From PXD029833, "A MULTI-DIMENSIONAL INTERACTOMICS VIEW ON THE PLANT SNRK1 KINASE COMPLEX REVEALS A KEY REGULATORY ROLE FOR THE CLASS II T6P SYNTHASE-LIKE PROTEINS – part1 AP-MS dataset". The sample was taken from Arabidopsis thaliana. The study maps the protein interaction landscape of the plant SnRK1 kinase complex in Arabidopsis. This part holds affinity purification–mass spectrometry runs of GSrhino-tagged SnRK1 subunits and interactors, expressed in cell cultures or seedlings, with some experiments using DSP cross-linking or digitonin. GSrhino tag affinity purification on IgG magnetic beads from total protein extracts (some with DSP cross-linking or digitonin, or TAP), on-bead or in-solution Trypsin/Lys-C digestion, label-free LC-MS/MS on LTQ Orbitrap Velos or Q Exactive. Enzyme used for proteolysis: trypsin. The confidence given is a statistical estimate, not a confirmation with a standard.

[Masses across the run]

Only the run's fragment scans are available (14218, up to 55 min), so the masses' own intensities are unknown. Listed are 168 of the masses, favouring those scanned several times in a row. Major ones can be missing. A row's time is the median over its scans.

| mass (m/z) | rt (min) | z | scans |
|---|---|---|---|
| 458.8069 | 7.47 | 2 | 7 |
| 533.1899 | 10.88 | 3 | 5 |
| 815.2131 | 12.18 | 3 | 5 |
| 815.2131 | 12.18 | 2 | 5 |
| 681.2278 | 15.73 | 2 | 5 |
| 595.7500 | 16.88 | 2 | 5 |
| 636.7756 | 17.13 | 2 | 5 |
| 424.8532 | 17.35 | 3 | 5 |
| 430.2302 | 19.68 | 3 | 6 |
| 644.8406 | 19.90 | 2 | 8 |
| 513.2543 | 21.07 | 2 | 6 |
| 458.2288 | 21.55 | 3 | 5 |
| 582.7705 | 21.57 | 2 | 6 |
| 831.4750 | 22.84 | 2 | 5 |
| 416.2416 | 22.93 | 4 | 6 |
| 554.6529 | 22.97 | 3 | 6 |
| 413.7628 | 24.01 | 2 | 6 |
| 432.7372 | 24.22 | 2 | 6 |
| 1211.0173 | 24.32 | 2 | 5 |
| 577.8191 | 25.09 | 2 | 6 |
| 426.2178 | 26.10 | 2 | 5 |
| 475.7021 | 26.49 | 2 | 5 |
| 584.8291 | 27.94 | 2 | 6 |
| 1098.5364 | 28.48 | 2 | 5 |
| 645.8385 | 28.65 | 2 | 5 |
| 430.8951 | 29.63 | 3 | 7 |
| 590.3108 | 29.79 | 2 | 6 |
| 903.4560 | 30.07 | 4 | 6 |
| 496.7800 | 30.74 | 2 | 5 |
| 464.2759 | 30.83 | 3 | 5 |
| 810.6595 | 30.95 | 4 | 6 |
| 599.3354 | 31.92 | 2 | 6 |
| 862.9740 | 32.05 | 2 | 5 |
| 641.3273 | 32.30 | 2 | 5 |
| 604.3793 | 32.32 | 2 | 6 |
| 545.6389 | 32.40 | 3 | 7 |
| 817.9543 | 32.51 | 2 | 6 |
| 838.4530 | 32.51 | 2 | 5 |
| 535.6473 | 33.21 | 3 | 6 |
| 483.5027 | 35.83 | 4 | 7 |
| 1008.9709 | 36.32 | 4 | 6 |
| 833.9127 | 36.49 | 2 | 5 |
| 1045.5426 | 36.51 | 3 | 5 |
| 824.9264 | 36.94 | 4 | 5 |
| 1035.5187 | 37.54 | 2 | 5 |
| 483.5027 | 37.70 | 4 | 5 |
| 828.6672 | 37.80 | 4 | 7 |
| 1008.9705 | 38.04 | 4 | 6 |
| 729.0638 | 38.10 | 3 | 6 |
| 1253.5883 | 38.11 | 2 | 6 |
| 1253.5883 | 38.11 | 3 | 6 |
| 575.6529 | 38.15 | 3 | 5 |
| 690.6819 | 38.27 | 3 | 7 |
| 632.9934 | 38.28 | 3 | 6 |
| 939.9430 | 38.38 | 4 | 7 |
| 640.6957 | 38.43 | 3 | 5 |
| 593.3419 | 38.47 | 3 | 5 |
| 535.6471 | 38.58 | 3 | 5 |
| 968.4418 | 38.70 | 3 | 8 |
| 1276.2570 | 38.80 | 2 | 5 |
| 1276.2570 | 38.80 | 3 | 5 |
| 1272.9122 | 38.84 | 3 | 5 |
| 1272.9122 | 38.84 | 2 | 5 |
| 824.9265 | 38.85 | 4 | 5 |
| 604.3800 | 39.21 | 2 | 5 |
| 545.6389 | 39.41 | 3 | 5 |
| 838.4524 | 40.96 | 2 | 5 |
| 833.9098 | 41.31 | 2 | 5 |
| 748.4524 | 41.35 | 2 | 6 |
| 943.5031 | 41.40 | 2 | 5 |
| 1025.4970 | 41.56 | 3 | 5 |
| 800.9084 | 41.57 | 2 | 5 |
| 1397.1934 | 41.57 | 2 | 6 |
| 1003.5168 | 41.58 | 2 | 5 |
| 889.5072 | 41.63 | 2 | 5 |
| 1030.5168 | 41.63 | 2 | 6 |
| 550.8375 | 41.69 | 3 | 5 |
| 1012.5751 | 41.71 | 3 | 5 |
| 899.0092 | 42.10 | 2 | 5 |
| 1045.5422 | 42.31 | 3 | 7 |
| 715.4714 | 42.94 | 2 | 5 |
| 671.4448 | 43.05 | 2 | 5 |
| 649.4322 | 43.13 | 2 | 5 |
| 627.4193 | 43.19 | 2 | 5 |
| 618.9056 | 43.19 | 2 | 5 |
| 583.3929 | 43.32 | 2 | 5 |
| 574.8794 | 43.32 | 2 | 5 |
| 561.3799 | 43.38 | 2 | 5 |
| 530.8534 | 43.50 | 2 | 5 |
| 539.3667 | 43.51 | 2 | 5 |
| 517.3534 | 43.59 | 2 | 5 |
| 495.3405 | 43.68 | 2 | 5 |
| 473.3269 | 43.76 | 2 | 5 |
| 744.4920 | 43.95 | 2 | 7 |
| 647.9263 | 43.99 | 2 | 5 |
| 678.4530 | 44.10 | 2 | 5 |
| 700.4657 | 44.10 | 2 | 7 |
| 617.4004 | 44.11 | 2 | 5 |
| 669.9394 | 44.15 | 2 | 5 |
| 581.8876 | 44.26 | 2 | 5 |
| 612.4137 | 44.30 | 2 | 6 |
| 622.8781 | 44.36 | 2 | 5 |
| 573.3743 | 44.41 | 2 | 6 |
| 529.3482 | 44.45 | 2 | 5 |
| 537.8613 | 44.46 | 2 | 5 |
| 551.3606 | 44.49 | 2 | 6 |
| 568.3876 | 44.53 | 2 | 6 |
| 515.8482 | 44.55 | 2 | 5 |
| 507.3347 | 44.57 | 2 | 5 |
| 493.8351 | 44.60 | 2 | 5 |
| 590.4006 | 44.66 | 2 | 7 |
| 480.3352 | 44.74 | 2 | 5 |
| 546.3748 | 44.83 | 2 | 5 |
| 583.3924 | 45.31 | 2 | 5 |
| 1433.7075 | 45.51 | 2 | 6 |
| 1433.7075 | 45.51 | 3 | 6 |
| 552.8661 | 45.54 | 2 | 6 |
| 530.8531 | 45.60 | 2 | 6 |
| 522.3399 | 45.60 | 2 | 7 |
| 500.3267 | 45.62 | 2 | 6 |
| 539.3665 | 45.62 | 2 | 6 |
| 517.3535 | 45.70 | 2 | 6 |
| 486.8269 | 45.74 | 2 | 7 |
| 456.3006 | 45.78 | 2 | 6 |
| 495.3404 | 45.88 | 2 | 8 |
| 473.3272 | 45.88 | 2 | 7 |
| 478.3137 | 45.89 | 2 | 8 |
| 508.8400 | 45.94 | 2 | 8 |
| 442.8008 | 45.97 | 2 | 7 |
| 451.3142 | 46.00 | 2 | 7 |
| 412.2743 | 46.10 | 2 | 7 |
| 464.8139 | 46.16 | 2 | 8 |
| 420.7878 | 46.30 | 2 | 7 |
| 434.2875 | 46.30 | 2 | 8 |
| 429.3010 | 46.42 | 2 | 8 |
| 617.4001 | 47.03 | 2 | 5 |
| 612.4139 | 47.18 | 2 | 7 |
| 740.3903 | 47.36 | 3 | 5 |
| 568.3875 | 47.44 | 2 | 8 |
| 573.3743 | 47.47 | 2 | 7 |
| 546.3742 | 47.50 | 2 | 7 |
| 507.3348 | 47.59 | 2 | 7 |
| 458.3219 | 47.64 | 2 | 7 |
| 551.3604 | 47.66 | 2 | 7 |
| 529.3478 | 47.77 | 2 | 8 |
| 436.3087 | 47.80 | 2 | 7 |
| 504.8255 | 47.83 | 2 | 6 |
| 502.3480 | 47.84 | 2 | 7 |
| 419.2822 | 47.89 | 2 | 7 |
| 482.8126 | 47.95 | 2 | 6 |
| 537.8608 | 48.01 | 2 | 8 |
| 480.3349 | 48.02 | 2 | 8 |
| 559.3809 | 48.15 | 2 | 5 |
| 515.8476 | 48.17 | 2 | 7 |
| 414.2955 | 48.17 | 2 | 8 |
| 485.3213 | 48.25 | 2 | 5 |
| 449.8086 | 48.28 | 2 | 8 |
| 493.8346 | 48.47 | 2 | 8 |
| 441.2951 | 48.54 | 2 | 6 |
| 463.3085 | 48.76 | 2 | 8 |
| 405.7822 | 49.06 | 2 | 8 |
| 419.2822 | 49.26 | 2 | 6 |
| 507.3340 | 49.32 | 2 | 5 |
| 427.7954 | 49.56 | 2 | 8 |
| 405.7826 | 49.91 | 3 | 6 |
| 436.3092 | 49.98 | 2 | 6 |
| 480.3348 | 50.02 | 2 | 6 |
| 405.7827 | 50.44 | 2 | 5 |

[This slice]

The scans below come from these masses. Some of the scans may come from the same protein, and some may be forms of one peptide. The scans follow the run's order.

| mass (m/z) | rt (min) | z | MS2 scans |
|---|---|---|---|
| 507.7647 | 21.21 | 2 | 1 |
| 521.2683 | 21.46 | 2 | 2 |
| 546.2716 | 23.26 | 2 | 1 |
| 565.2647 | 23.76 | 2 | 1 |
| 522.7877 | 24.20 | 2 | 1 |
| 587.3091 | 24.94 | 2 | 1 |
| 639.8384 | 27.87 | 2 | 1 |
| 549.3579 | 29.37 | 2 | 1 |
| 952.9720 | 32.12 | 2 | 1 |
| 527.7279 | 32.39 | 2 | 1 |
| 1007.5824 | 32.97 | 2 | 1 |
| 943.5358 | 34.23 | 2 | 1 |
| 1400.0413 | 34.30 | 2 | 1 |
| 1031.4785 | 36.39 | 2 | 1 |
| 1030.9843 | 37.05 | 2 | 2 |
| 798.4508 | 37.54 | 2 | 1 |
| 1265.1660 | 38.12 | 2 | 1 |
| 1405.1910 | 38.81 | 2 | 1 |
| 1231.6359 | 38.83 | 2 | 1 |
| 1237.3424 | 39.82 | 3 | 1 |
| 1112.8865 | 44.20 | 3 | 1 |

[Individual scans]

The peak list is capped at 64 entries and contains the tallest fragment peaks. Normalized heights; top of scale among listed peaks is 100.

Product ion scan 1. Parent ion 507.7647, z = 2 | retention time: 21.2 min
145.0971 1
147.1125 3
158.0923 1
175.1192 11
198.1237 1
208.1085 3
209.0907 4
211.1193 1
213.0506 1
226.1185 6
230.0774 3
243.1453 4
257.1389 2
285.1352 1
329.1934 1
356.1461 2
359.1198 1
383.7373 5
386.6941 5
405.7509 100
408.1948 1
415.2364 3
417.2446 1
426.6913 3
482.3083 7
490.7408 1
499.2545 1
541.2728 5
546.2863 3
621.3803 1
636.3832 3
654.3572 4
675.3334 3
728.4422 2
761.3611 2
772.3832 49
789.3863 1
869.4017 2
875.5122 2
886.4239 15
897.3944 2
Likeliest peptide: KNPEEIER, probability 99%
Protein: Protein RRC1 (RRC1, Q9C5J3)
Fragment ions: y1-17 = 158.0923; y1 = 175.1192; b2-17 = 226.1185; b2 = 243.1453; int(PEE) = 356.1461; y6(2+) = 386.6941; y3 = 417.2446; parent-17(2+) = 499.2545; y4 = 546.2863; y5 = 675.3334; y6 = 772.3832; y7-17 = 869.4017; y7 = 886.4239

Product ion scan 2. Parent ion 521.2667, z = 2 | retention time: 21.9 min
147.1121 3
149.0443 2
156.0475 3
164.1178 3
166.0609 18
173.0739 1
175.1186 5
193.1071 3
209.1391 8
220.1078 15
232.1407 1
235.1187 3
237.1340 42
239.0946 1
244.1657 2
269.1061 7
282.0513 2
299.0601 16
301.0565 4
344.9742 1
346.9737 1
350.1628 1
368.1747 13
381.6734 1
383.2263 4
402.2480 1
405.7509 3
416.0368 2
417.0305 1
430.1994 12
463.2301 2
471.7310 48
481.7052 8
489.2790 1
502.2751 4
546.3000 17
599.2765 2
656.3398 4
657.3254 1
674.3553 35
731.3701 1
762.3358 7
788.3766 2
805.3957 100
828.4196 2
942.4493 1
Likeliest peptide: VHMQGSAVGR, probability 99%
Protein: Auxin response factor 1 (ARF1, Q8L7G0)
Fragment ions: y1 = 175.1186; a2 = 209.1391; y2 = 232.1407; b2 = 237.1340; int(HM) = 269.1061; b3-18 = 350.1628; b3 = 368.1747; y4 = 402.2480; y9(2+) = 471.7310; y5 = 489.2790; y6 = 546.3000; y7-18 = 656.3398; y7-17 = 657.3254; y7 = 674.3553; y8-17 = 788.3766; y8 = 805.3957; y9 = 942.4493

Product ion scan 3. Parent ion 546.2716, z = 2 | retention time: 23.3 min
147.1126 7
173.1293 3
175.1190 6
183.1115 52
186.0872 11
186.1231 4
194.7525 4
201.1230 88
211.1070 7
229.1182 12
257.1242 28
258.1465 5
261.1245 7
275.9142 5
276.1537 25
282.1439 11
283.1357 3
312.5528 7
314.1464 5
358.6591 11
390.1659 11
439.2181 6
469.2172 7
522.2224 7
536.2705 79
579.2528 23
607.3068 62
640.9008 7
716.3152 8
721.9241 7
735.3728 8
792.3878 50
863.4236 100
Likeliest peptide: EVAGQAPYEK, probability 99%
Protein: Large ribosomal subunit protein eL36x (RPL36C, Q9LZ57) (or a close relative)
Fragment ions: y1 = 147.1126; int(GQ) = 186.0872; a2 = 201.1230; b2-18 = 211.1070; b2 = 229.1182; int(AGQ) = 257.1242; y2-18 = 258.1465; int(PY) = 261.1245; y2 = 276.1537; b3-18 = 282.1439; int(PYE) = 390.1659; y3 = 439.2181; y4 = 536.2705; y5 = 607.3068; y6 = 735.3728; y7 = 792.3878; y8 = 863.4236

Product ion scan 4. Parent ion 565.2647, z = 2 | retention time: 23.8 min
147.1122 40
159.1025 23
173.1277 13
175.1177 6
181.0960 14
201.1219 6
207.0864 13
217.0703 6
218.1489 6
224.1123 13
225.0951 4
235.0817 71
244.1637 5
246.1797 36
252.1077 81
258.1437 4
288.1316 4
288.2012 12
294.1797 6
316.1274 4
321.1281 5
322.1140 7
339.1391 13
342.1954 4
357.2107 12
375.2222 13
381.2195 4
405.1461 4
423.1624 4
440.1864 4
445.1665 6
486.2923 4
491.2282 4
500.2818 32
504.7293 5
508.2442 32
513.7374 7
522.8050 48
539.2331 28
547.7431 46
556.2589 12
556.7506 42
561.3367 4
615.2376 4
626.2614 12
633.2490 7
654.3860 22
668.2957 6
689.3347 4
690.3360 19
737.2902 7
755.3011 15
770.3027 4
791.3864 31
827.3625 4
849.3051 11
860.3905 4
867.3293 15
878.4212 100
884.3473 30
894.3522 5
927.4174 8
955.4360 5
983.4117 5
Likeliest peptide: NHSTWEEVK, probability 99%
Protein: Protein RRC1 (RRC1, Q9C5J3)
Fragment ions: y1 = 147.1122; int(HS-18) = 207.0864; a2 = 224.1123; int(HS) = 225.0951; b2-17 = 235.0817; y2 = 246.1797; b2 = 252.1077; int(TW) = 288.1316; int(WE) = 316.1274; b3-18 = 321.1281; b3-17 = 322.1140; b3 = 339.1391; y3-18 = 357.2107; y3 = 375.2222; b4-17 = 423.1624; b4 = 440.1864; int(WEE) = 445.1665; y8(2+) = 508.2442; parent-18(2+) = 556.2589; parent-17(2+) = 556.7506; b5 = 626.2614; y5 = 690.3360; b6-18 = 737.2902; b6 = 755.3011; y6 = 791.3864; b7-17 = 867.3293; y7 = 878.4212; b7 = 884.3473; b8 = 983.4117

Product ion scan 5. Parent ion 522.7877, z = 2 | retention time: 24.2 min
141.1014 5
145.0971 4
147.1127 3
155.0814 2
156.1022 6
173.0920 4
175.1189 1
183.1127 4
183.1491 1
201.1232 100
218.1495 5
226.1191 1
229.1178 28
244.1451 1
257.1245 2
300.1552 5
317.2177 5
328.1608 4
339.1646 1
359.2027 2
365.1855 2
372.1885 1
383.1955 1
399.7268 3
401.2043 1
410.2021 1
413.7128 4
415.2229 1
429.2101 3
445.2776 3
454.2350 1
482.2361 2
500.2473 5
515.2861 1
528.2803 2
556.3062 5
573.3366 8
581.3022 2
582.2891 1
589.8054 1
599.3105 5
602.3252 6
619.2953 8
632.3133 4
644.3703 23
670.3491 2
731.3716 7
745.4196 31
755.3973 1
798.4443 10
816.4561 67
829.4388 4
Likeliest peptide: DIATAQQVAK, probability 99%
Protein: Zinc finger protein ZOP1 (ZOP1, Q7XA66)
Fragment ions: int(AT-28) = 145.0971; y1 = 147.1127; int(AT-18) = 155.0814; int(AT) = 173.0920; a2 = 201.1232; y2 = 218.1495; b2 = 229.1178; int(QQ) = 257.1245; b3 = 300.1552; y3 = 317.2177; int(AQQ) = 328.1608; int(ATAQ) = 372.1885; b4-18 = 383.1955; y8-18(2+) = 399.7268; b4 = 401.2043; int(TAQQ) = 429.2101; y4 = 445.2776; y5-17 = 556.3062; y5 = 573.3366; b6-18 = 582.2891; y6 = 644.3703; y7 = 745.4196; y8-18 = 798.4443; y8 = 816.4561

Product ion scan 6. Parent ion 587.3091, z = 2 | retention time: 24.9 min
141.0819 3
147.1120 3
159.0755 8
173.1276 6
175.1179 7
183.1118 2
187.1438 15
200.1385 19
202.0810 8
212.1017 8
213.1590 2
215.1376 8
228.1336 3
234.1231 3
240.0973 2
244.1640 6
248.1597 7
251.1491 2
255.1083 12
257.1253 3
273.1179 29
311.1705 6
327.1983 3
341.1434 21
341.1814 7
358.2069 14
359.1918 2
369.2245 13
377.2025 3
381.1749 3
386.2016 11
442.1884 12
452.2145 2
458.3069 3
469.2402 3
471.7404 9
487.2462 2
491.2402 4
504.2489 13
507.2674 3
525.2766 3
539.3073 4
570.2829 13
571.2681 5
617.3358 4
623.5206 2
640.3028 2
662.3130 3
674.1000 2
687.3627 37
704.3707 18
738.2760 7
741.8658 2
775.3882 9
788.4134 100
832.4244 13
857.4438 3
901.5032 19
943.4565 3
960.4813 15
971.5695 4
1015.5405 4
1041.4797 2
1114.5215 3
Likeliest peptide: ASNITVPNETK, probability 99%
Protein: GBF-interacting protein 1-like (GIP1L, A4FVR1)
Fragment ions: y1 = 147.1120; b2 = 159.0755; int(IT-28) = 187.1438; int(NI-28) = 200.1385; int(SN) = 202.0810; int(PN) = 212.1017; int(IT) = 215.1376; int(NI) = 228.1336; y2 = 248.1597; b3-18 = 255.1083; b3 = 273.1179; int(VPN) = 311.1705; int(PNE) = 341.1434; a4 = 358.2069; y3-18 = 359.1918; y3 = 377.2025; b4 = 386.2016; int(PNET) = 442.1884; b5-18 = 469.2402; b5 = 487.2462; y4 = 491.2402; y5-18 = 570.2829; y5-17 = 571.2681; y6 = 687.3627; y7 = 788.4134; y8 = 901.5032; y9 = 1015.5405

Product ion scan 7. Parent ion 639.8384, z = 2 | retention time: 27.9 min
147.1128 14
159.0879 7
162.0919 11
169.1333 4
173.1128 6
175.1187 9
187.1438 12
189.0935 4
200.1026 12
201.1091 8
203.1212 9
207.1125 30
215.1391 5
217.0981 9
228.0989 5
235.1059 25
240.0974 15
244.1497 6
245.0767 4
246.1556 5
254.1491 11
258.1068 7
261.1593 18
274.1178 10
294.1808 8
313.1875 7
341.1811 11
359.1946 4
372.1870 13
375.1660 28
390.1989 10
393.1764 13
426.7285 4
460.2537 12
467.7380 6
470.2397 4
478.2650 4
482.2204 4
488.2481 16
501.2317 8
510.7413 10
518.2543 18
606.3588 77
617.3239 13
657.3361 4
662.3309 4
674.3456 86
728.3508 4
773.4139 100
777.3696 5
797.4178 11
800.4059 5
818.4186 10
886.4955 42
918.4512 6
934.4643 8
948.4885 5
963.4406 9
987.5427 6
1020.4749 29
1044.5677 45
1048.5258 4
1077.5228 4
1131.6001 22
Likeliest peptide: FSGTIVGVQENK, probability 99%
Protein: Auxin response factor 1 (ARF1, Q8L7G0)
Fragment ions: y1 = 147.1128; int(TI-28) = 187.1438; a2 = 207.1125; int(TI) = 215.1391; b2-18 = 217.0981; b2 = 235.1059; int(QE-18) = 240.0974; int(QE) = 258.1068; y2 = 261.1593; b3-18 = 274.1178; int(SGTI) = 359.1946; y3-18 = 372.1870; b4-18 = 375.1660; y3 = 390.1989; b4 = 393.1764; b5-18 = 488.2481; y4-17 = 501.2317; y4 = 518.2543; y5 = 617.3239; y6 = 674.3456; y7 = 773.4139; y8 = 886.4955; y9 = 987.5427; y10 = 1044.5677; y11 = 1131.6001

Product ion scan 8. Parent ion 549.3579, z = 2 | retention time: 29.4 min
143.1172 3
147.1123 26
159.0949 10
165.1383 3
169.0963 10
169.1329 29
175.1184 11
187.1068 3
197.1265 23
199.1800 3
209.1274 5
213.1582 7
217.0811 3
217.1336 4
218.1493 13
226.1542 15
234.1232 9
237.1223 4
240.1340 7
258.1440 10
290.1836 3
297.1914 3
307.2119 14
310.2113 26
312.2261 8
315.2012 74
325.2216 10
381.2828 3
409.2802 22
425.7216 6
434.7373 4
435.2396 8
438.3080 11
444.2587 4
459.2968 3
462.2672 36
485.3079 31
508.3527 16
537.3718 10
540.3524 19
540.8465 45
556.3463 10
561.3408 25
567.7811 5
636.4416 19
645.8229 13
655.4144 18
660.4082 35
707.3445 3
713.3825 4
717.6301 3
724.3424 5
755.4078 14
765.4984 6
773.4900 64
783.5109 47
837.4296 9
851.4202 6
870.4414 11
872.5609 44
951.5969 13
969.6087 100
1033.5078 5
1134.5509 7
Likeliest peptide: KPVLVVFPAK, probability 99%
Protein: Nucleolar protein (At1g63810, Q0WVM5)
Fragment ions: y1 = 147.1123; int(PA) = 169.0963; int(PV-28) = 169.1329; int(PV) = 197.1265; b2-17 = 209.1274; int(VL) = 213.1582; y2 = 218.1493; b2 = 226.1542; y3-18 = 297.1914; b3-18 = 307.2119; b6-17(2+) = 310.2113; int(VLV) = 312.2261; y3 = 315.2012; b3 = 325.2216; int(PVLV) = 409.2802; b4 = 438.3080; y4-18 = 444.2587; int(LVVF) = 459.2968; y4 = 462.2672; y9(2+) = 485.3079; b5 = 537.3718; parent-18(2+) = 540.3524; parent-17(2+) = 540.8465; y5 = 561.3408; b6 = 636.4416; int(PVLVVF) = 655.4144; y6 = 660.4082; b7-18 = 765.4984; y7 = 773.4900; b7 = 783.5109; y8 = 872.5609; b9 = 951.5969; y9 = 969.6087

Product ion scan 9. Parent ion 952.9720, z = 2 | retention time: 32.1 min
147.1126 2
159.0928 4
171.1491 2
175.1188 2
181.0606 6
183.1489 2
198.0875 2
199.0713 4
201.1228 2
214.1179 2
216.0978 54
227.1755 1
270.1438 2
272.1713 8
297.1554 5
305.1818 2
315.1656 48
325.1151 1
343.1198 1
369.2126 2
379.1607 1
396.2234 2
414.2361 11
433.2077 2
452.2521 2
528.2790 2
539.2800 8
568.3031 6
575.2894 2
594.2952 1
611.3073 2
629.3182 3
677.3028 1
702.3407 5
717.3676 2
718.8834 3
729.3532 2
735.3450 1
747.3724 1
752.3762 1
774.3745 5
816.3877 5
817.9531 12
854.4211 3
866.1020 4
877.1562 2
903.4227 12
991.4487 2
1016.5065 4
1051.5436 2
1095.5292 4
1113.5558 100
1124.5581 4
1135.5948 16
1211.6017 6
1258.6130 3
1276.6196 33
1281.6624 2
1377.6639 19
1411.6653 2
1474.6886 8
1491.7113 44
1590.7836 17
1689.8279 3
Likeliest peptide: SQVVNTYPLSNYSFGTK, probability 99%
Protein: Pre-mRNA cleavage factor Im 25 kDa subunit 2 (CFIS2, Q8GXS3)
Fragment ions: y1 = 147.1126; b2-18 = 198.0875; b2-17 = 199.0713; int(LS) = 201.1228; int(VN) = 214.1179; b2 = 216.0978; b3-18 = 297.1554; y3 = 305.1818; b3 = 315.1656; int(NTY) = 379.1607; b4-18 = 396.2234; b4 = 414.2361; y4 = 452.2521; b5 = 528.2790; y5 = 539.2800; b6-18 = 611.3073; b6 = 629.3182; y6 = 702.3407; b7-18 = 774.3745; y7 = 816.3877; y8 = 903.4227; y9 = 1016.5065; y10-18 = 1095.5292; y10 = 1113.5558; y11-18 = 1258.6130; y11 = 1276.6196; y12 = 1377.6639; y13-17 = 1474.6886; y13 = 1491.7113; y14 = 1590.7836; y15 = 1689.8279

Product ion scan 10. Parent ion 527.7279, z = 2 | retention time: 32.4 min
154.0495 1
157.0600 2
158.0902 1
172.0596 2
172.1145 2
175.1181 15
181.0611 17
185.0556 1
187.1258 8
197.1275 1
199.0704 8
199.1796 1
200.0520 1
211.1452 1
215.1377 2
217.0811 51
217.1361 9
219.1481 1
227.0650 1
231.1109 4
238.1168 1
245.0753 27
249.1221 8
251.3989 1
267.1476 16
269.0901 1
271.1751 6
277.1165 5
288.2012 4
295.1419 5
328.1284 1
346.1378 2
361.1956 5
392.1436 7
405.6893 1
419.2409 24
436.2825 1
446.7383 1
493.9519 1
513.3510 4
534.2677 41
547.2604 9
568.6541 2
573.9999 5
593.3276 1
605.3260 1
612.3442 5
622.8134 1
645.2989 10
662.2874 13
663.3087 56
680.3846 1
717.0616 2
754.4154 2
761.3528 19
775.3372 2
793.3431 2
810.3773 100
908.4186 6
Likeliest peptide: DEFEDMLR, probability 99%
Protein: Protein RRC1 (RRC1, Q9C5J3) (or a close relative)
Fragment ions: y1-17 = 158.0902; y1 = 175.1181; a2 = 217.0811; b2-18 = 227.0650; b2 = 245.0753; int(EF-28) = 249.1221; y2-17 = 271.1751; int(EF) = 277.1165; y2 = 288.2012; b3 = 392.1436; y6(2+) = 405.6893; y3 = 419.2409; y4 = 534.2677; y5-18 = 645.2989; y5 = 663.3087; y6-17 = 793.3431; y6 = 810.3773

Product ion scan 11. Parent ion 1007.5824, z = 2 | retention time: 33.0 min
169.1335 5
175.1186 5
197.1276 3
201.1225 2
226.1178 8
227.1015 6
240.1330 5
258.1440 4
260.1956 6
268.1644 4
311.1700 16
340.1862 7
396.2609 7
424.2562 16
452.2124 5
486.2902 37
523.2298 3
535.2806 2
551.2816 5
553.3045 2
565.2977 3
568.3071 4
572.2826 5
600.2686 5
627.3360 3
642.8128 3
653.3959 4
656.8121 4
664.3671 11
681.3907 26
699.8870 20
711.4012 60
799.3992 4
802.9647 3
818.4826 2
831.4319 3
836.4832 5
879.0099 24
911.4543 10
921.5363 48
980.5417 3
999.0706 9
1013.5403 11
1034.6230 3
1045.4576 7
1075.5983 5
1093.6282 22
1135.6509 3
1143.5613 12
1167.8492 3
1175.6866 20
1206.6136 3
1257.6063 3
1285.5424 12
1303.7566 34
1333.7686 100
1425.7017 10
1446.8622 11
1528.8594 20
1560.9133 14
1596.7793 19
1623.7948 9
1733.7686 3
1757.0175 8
Likeliest peptide: KEPVNLPTTIPIPQPELK, probability 99%
Protein: Protein RRC1 (RRC1, Q9C5J3)
Fragment ions: int(PV-28) = 169.1335; int(PV) = 197.1276; int(PQ) = 226.1178; int(EP) = 227.1015; b2-18 = 240.1330; b2 = 258.1440; y2 = 260.1956; int(PVN) = 311.1700; int(PEL) = 340.1862; int(PVNL) = 424.2562; int(PQPE) = 452.2124; y4 = 486.2902; b5-17 = 551.2816; int(PQPEL) = 565.2977; b5 = 568.3071; a6 = 653.3959; b6-17 = 664.3671; b6 = 681.3907; y6 = 711.4012; y16(2+) = 879.0099; y8 = 921.5363; b9 = 980.5417; parent-17(2+) = 999.0706; y9 = 1034.6230; b10 = 1093.6282; b12 = 1303.7566; y12 = 1333.7686; y13 = 1446.8622; b14 = 1528.8594; y16 = 1757.0175

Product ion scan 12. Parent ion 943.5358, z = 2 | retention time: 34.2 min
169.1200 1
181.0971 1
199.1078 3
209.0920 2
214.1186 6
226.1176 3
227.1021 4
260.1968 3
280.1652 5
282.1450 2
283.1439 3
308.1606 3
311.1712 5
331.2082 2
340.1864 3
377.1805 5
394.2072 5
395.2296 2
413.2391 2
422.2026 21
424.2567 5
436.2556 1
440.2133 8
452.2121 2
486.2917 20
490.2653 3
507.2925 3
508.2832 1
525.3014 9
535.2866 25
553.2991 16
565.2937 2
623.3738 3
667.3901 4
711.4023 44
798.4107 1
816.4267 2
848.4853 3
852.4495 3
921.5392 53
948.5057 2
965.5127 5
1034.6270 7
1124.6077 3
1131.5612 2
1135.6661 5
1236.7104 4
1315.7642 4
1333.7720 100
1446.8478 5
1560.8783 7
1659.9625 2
Compared with scan 11, the neutral mass is about 128.09 Da lighter. Shared peaks include that scan's y2, y4, y6, y8, y9, y12 and y13. Shifted by that mass: scan 11's b5 to 440.2133 (b4 here), b6 to 553.2991 (b5 here), b9 to 852.4495 (b8 here).
Likeliest peptide: EPVNLPTTIPIPQPELK, probability 99%
Protein: Protein RRC1 (RRC1, Q9C5J3)
Fragment ions: a2 = 199.1078; b2-18 = 209.0920; int(VN) = 214.1186; int(PQ) = 226.1176; b2 = 227.1021; y2 = 260.1968; b3-18 = 308.1606; int(PVN) = 311.1712; int(PEL) = 340.1864; int(LPTT) = 413.2391; b4-18 = 422.2026; int(PVNL) = 424.2567; int(PIPQ) = 436.2556; b4 = 440.2133; int(PQPE) = 452.2121; y4 = 486.2917; a5 = 525.3014; b5-18 = 535.2866; b5 = 553.2991; int(PQPEL) = 565.2937; int(PTTIPI) = 623.3738; y12(2+) = 667.3901; y6 = 711.4023; b8 = 852.4495; y8 = 921.5392; b9-17 = 948.5057; y9 = 1034.6270; y10 = 1135.6661; y11 = 1236.7104; y12-18 = 1315.7642; y12 = 1333.7720; y13 = 1446.8478; y15 = 1659.9625

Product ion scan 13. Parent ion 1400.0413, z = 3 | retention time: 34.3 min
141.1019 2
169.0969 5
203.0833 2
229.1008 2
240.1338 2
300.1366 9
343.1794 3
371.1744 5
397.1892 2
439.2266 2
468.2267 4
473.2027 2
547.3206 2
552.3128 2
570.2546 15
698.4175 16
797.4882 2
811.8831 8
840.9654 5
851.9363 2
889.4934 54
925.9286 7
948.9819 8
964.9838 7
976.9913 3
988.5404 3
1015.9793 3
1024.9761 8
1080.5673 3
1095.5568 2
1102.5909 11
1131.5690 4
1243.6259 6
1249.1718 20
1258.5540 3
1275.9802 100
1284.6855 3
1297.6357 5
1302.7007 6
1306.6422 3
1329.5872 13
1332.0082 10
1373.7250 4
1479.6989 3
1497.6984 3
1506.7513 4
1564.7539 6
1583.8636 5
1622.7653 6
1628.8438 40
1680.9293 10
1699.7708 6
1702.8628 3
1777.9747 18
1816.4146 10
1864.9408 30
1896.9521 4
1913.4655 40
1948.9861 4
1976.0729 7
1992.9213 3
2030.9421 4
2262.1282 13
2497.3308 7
Likeliest peptide: unknown

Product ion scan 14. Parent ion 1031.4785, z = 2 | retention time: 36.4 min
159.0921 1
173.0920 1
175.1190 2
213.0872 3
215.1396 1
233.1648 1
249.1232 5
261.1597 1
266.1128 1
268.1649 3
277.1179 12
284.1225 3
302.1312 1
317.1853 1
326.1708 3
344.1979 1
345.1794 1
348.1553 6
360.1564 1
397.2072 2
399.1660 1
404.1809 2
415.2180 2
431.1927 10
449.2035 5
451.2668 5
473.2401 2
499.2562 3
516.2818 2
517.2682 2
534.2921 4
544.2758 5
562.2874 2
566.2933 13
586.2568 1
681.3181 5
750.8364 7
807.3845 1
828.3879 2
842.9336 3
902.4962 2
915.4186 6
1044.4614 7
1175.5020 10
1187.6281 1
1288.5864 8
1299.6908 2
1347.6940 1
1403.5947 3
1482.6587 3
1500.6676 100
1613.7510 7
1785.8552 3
Likeliest peptide: FEATLPDIMESFN[Deamidated]DLYR, probability 99%
Protein: Protein RRC1 (RRC1, Q9C5J3)
Fragment ions: int(AT) = 173.0920; y1 = 175.1190; int(PD) = 213.0872; int(TL) = 215.1396; a2 = 249.1232; b2 = 277.1179; int(LPD) = 326.1708; b3 = 348.1553; int(DIM) = 360.1564; int(EATL) = 415.2180; b4-18 = 431.1927; b4 = 449.2035; y3 = 451.2668; a5 = 534.2921; b5-18 = 544.2758; b5 = 562.2874; y4 = 566.2933; int(PDIME) = 586.2568; y5 = 681.3181; y12(2+) = 750.8364; y13(2+) = 807.3845; y6 = 828.3879; y7 = 915.4186; y8 = 1044.4614; y9 = 1175.5020; y10 = 1288.5864; y12-18 = 1482.6587; y12 = 1500.6676; y13 = 1613.7510

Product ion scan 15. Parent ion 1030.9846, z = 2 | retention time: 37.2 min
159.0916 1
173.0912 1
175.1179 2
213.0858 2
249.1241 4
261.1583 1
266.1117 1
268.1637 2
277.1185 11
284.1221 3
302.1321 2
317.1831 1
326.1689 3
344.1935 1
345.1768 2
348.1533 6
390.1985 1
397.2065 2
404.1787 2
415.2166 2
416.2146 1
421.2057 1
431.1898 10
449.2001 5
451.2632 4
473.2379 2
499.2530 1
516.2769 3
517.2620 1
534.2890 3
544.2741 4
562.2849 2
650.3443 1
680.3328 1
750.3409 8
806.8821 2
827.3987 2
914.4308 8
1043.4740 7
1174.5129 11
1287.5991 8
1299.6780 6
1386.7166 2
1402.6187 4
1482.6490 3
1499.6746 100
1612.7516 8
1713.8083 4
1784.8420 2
Compared with scan 14, this peptide measures about 0.99 Da lighter. Shared peaks include that scan's b2, b3, b4, b5, y1 and y3. Shifted by that mass: that scan's y5 to 680.3328, y6 to 827.3987, y7 to 914.4308, y8 to 1043.4740, y9 to 1174.5129.
Likeliest peptide: FEATLPDIMESFNDLYR, probability 99%
Protein: Protein RRC1 (RRC1, Q9C5J3)
Fragment ions: int(AT) = 173.0912; y1 = 175.1179; int(PD) = 213.0858; a2 = 249.1241; b2 = 277.1185; int(EAT-18) = 284.1221; int(EAT) = 302.1321; int(LPD) = 326.1689; b3 = 348.1533; int(EATL) = 415.2166; a4 = 421.2057; b4-18 = 431.1898; b4 = 449.2001; y3 = 451.2632; a5 = 534.2890; b5-18 = 544.2741; b5 = 562.2849; y5 = 680.3328; y12(2+) = 750.3409; y13(2+) = 806.8821; y6 = 827.3987; y7 = 914.4308; y8 = 1043.4740; y9 = 1174.5129; y10 = 1287.5991; y11 = 1402.6187; y12-17 = 1482.6490; y12 = 1499.6746; y13 = 1612.7516; y14 = 1713.8083; y15 = 1784.8420

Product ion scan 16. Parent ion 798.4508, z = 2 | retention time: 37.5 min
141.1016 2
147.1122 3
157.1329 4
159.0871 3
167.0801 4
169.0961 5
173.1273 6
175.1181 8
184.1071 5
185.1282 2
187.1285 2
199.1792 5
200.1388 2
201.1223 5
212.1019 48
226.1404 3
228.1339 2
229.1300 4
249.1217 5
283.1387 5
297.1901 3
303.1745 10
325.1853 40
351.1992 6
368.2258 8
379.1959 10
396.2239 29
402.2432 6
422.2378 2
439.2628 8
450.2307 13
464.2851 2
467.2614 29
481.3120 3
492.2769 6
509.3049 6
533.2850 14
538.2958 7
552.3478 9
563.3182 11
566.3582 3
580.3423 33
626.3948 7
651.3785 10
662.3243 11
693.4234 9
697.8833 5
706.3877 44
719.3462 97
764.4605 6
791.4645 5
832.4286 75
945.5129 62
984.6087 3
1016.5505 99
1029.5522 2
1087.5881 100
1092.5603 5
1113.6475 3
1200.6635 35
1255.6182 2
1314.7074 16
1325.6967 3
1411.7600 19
Likeliest peptide: IAPNLAALIGEMVGAR, probability 99%
Protein: Nucleolar protein 56 (At1g56110, A0A178WNA8)
Fragment ions: int(AP-28) = 141.1016; a2 = 157.1329; int(AP) = 169.0961; y1 = 175.1181; int(PN-28) = 184.1071; b2 = 185.1282; int(NL-28) = 200.1388; int(PN) = 212.1019; int(NL) = 228.1339; y2-17 = 229.1300; int(APN) = 283.1387; y3 = 303.1745; int(PNL) = 325.1853; a4 = 368.2258; b4-17 = 379.1959; b4 = 396.2239; y4 = 402.2432; int(PNLAA) = 467.2614; a5 = 481.3120; b5-17 = 492.2769; b5 = 509.3049; y5 = 533.2850; a6 = 552.3478; b6-17 = 563.3182; b6 = 580.3423; b7 = 651.3785; y6 = 662.3243; y14(2+) = 706.3877; y7 = 719.3462; b8 = 764.4605; y8 = 832.4286; y9 = 945.5129; y10 = 1016.5505; y11 = 1087.5881; y12 = 1200.6635; y13 = 1314.7074; y14 = 1411.7600

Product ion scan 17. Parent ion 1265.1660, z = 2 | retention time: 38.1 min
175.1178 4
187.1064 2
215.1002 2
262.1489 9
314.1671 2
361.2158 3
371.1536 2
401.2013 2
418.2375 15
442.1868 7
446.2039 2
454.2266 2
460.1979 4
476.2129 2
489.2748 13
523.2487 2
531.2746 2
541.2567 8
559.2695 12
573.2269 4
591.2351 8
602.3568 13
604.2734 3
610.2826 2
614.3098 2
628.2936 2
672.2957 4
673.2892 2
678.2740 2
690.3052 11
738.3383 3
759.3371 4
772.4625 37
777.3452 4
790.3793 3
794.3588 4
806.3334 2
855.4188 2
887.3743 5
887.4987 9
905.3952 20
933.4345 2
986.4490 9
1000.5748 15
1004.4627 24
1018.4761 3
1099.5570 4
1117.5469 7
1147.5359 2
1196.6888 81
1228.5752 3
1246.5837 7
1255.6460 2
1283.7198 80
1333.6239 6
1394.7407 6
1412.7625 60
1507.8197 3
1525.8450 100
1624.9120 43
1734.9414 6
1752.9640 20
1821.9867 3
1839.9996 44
Likeliest peptide: VDVSSAMSQVLESPVLDGLLAGVSR, probability 99%
Protein: Ubiquitin-like domain-containing protein (Q9FH07)
Fragment ions: y1 = 175.1178; a2 = 187.1064; b2 = 215.1002; y2 = 262.1489; b3 = 314.1671; y3 = 361.2158; b4 = 401.2013; y4 = 418.2375; int(MSQV) = 446.2039; y5 = 489.2748; a6 = 531.2746; b6-18 = 541.2567; b6 = 559.2695; y6 = 602.3568; b7-18 = 672.2957; b7 = 690.3052; b8-18 = 759.3371; y8 = 772.4625; b8 = 777.3452; b9-18 = 887.3743; y9 = 887.4987; b9 = 905.3952; b10-18 = 986.4490; y10 = 1000.5748; b10 = 1004.4627; b11 = 1117.5469; y12 = 1196.6888; b12-18 = 1228.5752; b12 = 1246.5837; y13 = 1283.7198; b13 = 1333.6239; y14-18 = 1394.7407; y14 = 1412.7625; y15-18 = 1507.8197; y15 = 1525.8450; y16 = 1624.9120; y17-18 = 1734.9414; y17 = 1752.9640; y18-18 = 1821.9867; y18 = 1839.9996

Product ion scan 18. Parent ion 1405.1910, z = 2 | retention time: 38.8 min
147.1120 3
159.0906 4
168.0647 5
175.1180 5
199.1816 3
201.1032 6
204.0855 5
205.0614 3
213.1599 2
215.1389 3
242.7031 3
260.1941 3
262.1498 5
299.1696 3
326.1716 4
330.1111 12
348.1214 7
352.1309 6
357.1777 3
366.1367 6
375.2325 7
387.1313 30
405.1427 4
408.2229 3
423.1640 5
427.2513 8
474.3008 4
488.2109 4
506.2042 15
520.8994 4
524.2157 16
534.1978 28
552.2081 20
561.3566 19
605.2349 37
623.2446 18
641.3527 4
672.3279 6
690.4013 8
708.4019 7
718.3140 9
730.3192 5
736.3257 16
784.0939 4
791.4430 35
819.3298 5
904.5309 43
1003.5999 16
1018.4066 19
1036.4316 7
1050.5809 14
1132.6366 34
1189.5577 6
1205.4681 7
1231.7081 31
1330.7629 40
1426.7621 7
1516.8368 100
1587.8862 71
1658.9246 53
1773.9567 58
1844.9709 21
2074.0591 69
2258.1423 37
Likeliest peptide: EAM[Oxidation]GFALDNADAAGEVVEVLTESLTLK, probability 99%
Protein: Protein RRC1 (RRC1, Q9C5J3)
Fragment ions: y1 = 147.1120; int(M[Oxidation]G) = 205.0614; int(VL) = 213.1599; int(LT) = 215.1389; y2 = 260.1941; b3-18 = 330.1111; b3 = 348.1214; int(M[Oxidation]GF) = 352.1309; b4-18 = 387.1313; b4 = 405.1427; int(AM[Oxidation]GF) = 423.1640; int(VVEV) = 427.2513; b5-64 = 488.2109; a5 = 524.2157; b5-18 = 534.1978; b5 = 552.2081; y5 = 561.3566; b6-18 = 605.2349; b6 = 623.2446; b7-64 = 672.3279; y6 = 690.4013; b7-18 = 718.3140; b7 = 736.3257; y7 = 791.4430; y8 = 904.5309; y9 = 1003.5999; b10-18 = 1018.4066; b10 = 1036.4316; y10 = 1132.6366; b12-17 = 1205.4681; y11 = 1231.7081; y12 = 1330.7629; y14 = 1516.8368; y15 = 1587.8862; y16 = 1658.9246; y17 = 1773.9567; y18 = 1844.9709; y20 = 2074.0591; y22 = 2258.1423

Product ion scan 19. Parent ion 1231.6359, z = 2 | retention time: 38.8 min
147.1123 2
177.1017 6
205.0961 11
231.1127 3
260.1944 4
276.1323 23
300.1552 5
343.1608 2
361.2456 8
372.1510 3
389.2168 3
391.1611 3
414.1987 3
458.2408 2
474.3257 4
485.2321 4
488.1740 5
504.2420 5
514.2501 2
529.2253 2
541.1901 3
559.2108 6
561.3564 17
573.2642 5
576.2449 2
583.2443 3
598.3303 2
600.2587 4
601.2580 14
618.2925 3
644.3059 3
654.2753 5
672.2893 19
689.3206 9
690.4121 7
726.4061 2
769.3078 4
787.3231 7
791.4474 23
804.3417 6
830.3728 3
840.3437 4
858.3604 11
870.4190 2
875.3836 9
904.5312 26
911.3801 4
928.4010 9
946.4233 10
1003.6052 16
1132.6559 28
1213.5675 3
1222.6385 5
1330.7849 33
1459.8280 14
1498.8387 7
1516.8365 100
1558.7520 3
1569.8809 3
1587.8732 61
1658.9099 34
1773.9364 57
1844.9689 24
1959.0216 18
Compared with scan 18, this peptide measures about 347.11 Da lighter. The peaks in common include that scan's y9, y10, y12, y14, y15, y16, y17 and y18. Moved by the same mass: scan 18's b5 to 205.0961 (b2 here), b6 to 276.1323 (b3 here), b7 to 389.2168 (b4 here), b10 to 689.3206 (b7 here).
Likeliest peptide: GFALDNADAAGEVVEVLTESLTLK, probability 99%
Protein: Protein RRC1 (RRC1, Q9C5J3)
Fragment ions: y1 = 147.1123; a2 = 177.1017; b2 = 205.0961; y2 = 260.1944; b3 = 276.1323; int(ALD) = 300.1552; int(LDN) = 343.1608; y3 = 361.2456; int(NADA) = 372.1510; b4 = 389.2168; int(ALDN) = 414.1987; y4 = 474.3257; b5 = 504.2420; y5 = 561.3564; b6-17 = 601.2580; b6 = 618.2925; b7-17 = 672.2893; b7 = 689.3206; b8-17 = 787.3231; y7 = 791.4474; b8 = 804.3417; b9-17 = 858.3604; b9 = 875.3836; y8 = 904.5312; b10-18 = 928.4010; b10 = 946.4233; y9 = 1003.6052; y10 = 1132.6559; parent-18(2+) = 1222.6385; y12 = 1330.7849; y13 = 1459.8280; y14-18 = 1498.8387; y14 = 1516.8365; b16 = 1558.7520; y15-18 = 1569.8809; y15 = 1587.8732; y16 = 1658.9099; y17 = 1773.9364; y18 = 1844.9689; y19 = 1959.0216

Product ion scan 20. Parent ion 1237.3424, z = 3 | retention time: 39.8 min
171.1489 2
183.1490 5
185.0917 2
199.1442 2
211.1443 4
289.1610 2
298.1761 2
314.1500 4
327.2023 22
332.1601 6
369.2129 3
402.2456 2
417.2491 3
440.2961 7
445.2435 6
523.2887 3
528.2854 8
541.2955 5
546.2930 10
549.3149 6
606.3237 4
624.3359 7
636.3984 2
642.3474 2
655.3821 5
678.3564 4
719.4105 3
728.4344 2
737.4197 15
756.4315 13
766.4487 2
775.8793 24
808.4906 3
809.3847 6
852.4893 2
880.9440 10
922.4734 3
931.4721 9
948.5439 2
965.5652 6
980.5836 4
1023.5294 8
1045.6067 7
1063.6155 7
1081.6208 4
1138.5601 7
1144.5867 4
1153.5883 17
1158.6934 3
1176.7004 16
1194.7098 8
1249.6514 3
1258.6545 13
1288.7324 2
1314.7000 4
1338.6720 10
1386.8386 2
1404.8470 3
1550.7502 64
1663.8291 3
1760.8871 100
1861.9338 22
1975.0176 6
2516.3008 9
Likeliest peptide: VVQIPVTAATTIPIPSFLTPIPDSLDTLMEFINR, probability 99%
Protein: Ubiquitin-like domain-containing protein (Q9FH07)
Fragment ions: a2 = 171.1489; int(IP-28) = 183.1490; int(PS) = 185.0917; b2 = 199.1442; int(IP) = 211.1443; y2 = 289.1610; int(PVT) = 298.1761; int(PSF-18) = 314.1500; b3 = 327.2023; int(PSF) = 332.1601; int(PVTA) = 369.2129; y3 = 402.2456; int(IPSF) = 445.2435; int(PVTAAT) = 541.2955; int(PSFLT) = 546.2930; y4 = 549.3149; int(PIPSFL) = 655.3821; y5 = 678.3564; y13(2+) = 775.8793; b8 = 808.4906; y15(2+) = 880.9440; y7 = 922.4734; y16(2+) = 931.4721; b10 = 980.5836; y8 = 1023.5294; b11-18 = 1063.6155; b11 = 1081.6208; y9 = 1138.5601; y20-18(2+) = 1144.5867; y20(2+) = 1153.5883; b12-18 = 1176.7004; b12 = 1194.7098; y22-18(2+) = 1249.6514; y22(2+) = 1258.6545; y11 = 1338.6720; b14-18 = 1386.8386; b14 = 1404.8470; y13 = 1550.7502; y14 = 1663.8291; y15 = 1760.8871; y16 = 1861.9338; y17 = 1975.0176; y22 = 2516.3008

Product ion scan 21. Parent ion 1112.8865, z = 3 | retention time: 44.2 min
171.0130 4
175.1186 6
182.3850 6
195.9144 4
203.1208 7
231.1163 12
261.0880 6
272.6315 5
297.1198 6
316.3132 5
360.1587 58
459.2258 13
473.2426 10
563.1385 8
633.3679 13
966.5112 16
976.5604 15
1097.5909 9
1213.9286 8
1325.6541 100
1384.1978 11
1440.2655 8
Likeliest peptide: no reliable match

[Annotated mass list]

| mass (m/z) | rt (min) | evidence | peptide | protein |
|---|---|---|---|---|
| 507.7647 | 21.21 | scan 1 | KNPEEIER | RRC1 |
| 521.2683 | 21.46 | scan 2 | VHMQGSAVGR | ARF1 |
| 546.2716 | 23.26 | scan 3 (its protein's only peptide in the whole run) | EVAGQAPYEK | RPL36C (or a close relative) (rests on one peptide) |
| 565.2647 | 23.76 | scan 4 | NHSTWEEVK | RRC1 |
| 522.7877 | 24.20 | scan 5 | DIATAQQVAK | ZOP1 |
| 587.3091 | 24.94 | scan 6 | ASNITVPNETK | GIP1L |
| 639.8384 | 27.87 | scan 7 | FSGTIVGVQENK | ARF1 |
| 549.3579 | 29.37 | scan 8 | KPVLVVFPAK | Nucleolar protein (Q0WVM5) |
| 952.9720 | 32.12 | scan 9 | SQVVNTYPLSNYSFGTK | CFIS2 |
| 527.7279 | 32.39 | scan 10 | DEFEDMLR | RRC1 (or a close relative) |
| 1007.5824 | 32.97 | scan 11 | KEPVNLPTTIPIPQPELK | RRC1 |
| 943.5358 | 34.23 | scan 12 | EPVNLPTTIPIPQPELK | RRC1 |
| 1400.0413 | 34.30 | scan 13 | unassigned | - |
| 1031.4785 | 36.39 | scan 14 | FEATLPDIMESFN[Deamidated]DLYR | RRC1 |
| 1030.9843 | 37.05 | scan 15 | FEATLPDIMESFNDLYR | RRC1 |
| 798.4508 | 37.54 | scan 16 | IAPNLAALIGEMVGAR | Nucleolar protein 56 (A0A178WNA8) |
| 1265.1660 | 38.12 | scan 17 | VDVSSAMSQVLESPVLDGLLAGVSR | Ubiquitin-like domain-containing protein (Q9FH07) |
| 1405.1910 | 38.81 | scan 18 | EAM[Oxidation]GFALDNADAAGEVVEVLTESLTLK | RRC1 |
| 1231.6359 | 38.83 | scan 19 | GFALDNADAAGEVVEVLTESLTLK | RRC1 |
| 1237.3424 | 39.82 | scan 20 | VVQIPVTAATTIPIPSFLTPIPDSLDTLMEFINR | Ubiquitin-like domain-containing protein (Q9FH07) |
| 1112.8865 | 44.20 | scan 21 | unassigned | - |

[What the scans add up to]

- Scans 1, 4, 10, 11, 12, 14, 15, 18 and 19: 8 peptides of Protein RRC1 (RRC1, Q9C5J3). These scans cover residues 443-450, 461-487, 522-538, 685-693, 709-726 and 819-826 of its 946 residues. 1 of the peptides could also come from a close relative.
- Scans 2 and 7: 2 peptides of Auxin response factor 1 (ARF1, Q8L7G0). These scans cover residues 308-319 and 547-556 of its 665 residues.
- Scans 17 and 20: 2 peptides of Ubiquitin-like domain-containing protein (Q9FH07). These scans cover residues 253-286 and 720-744 of its 902 residues.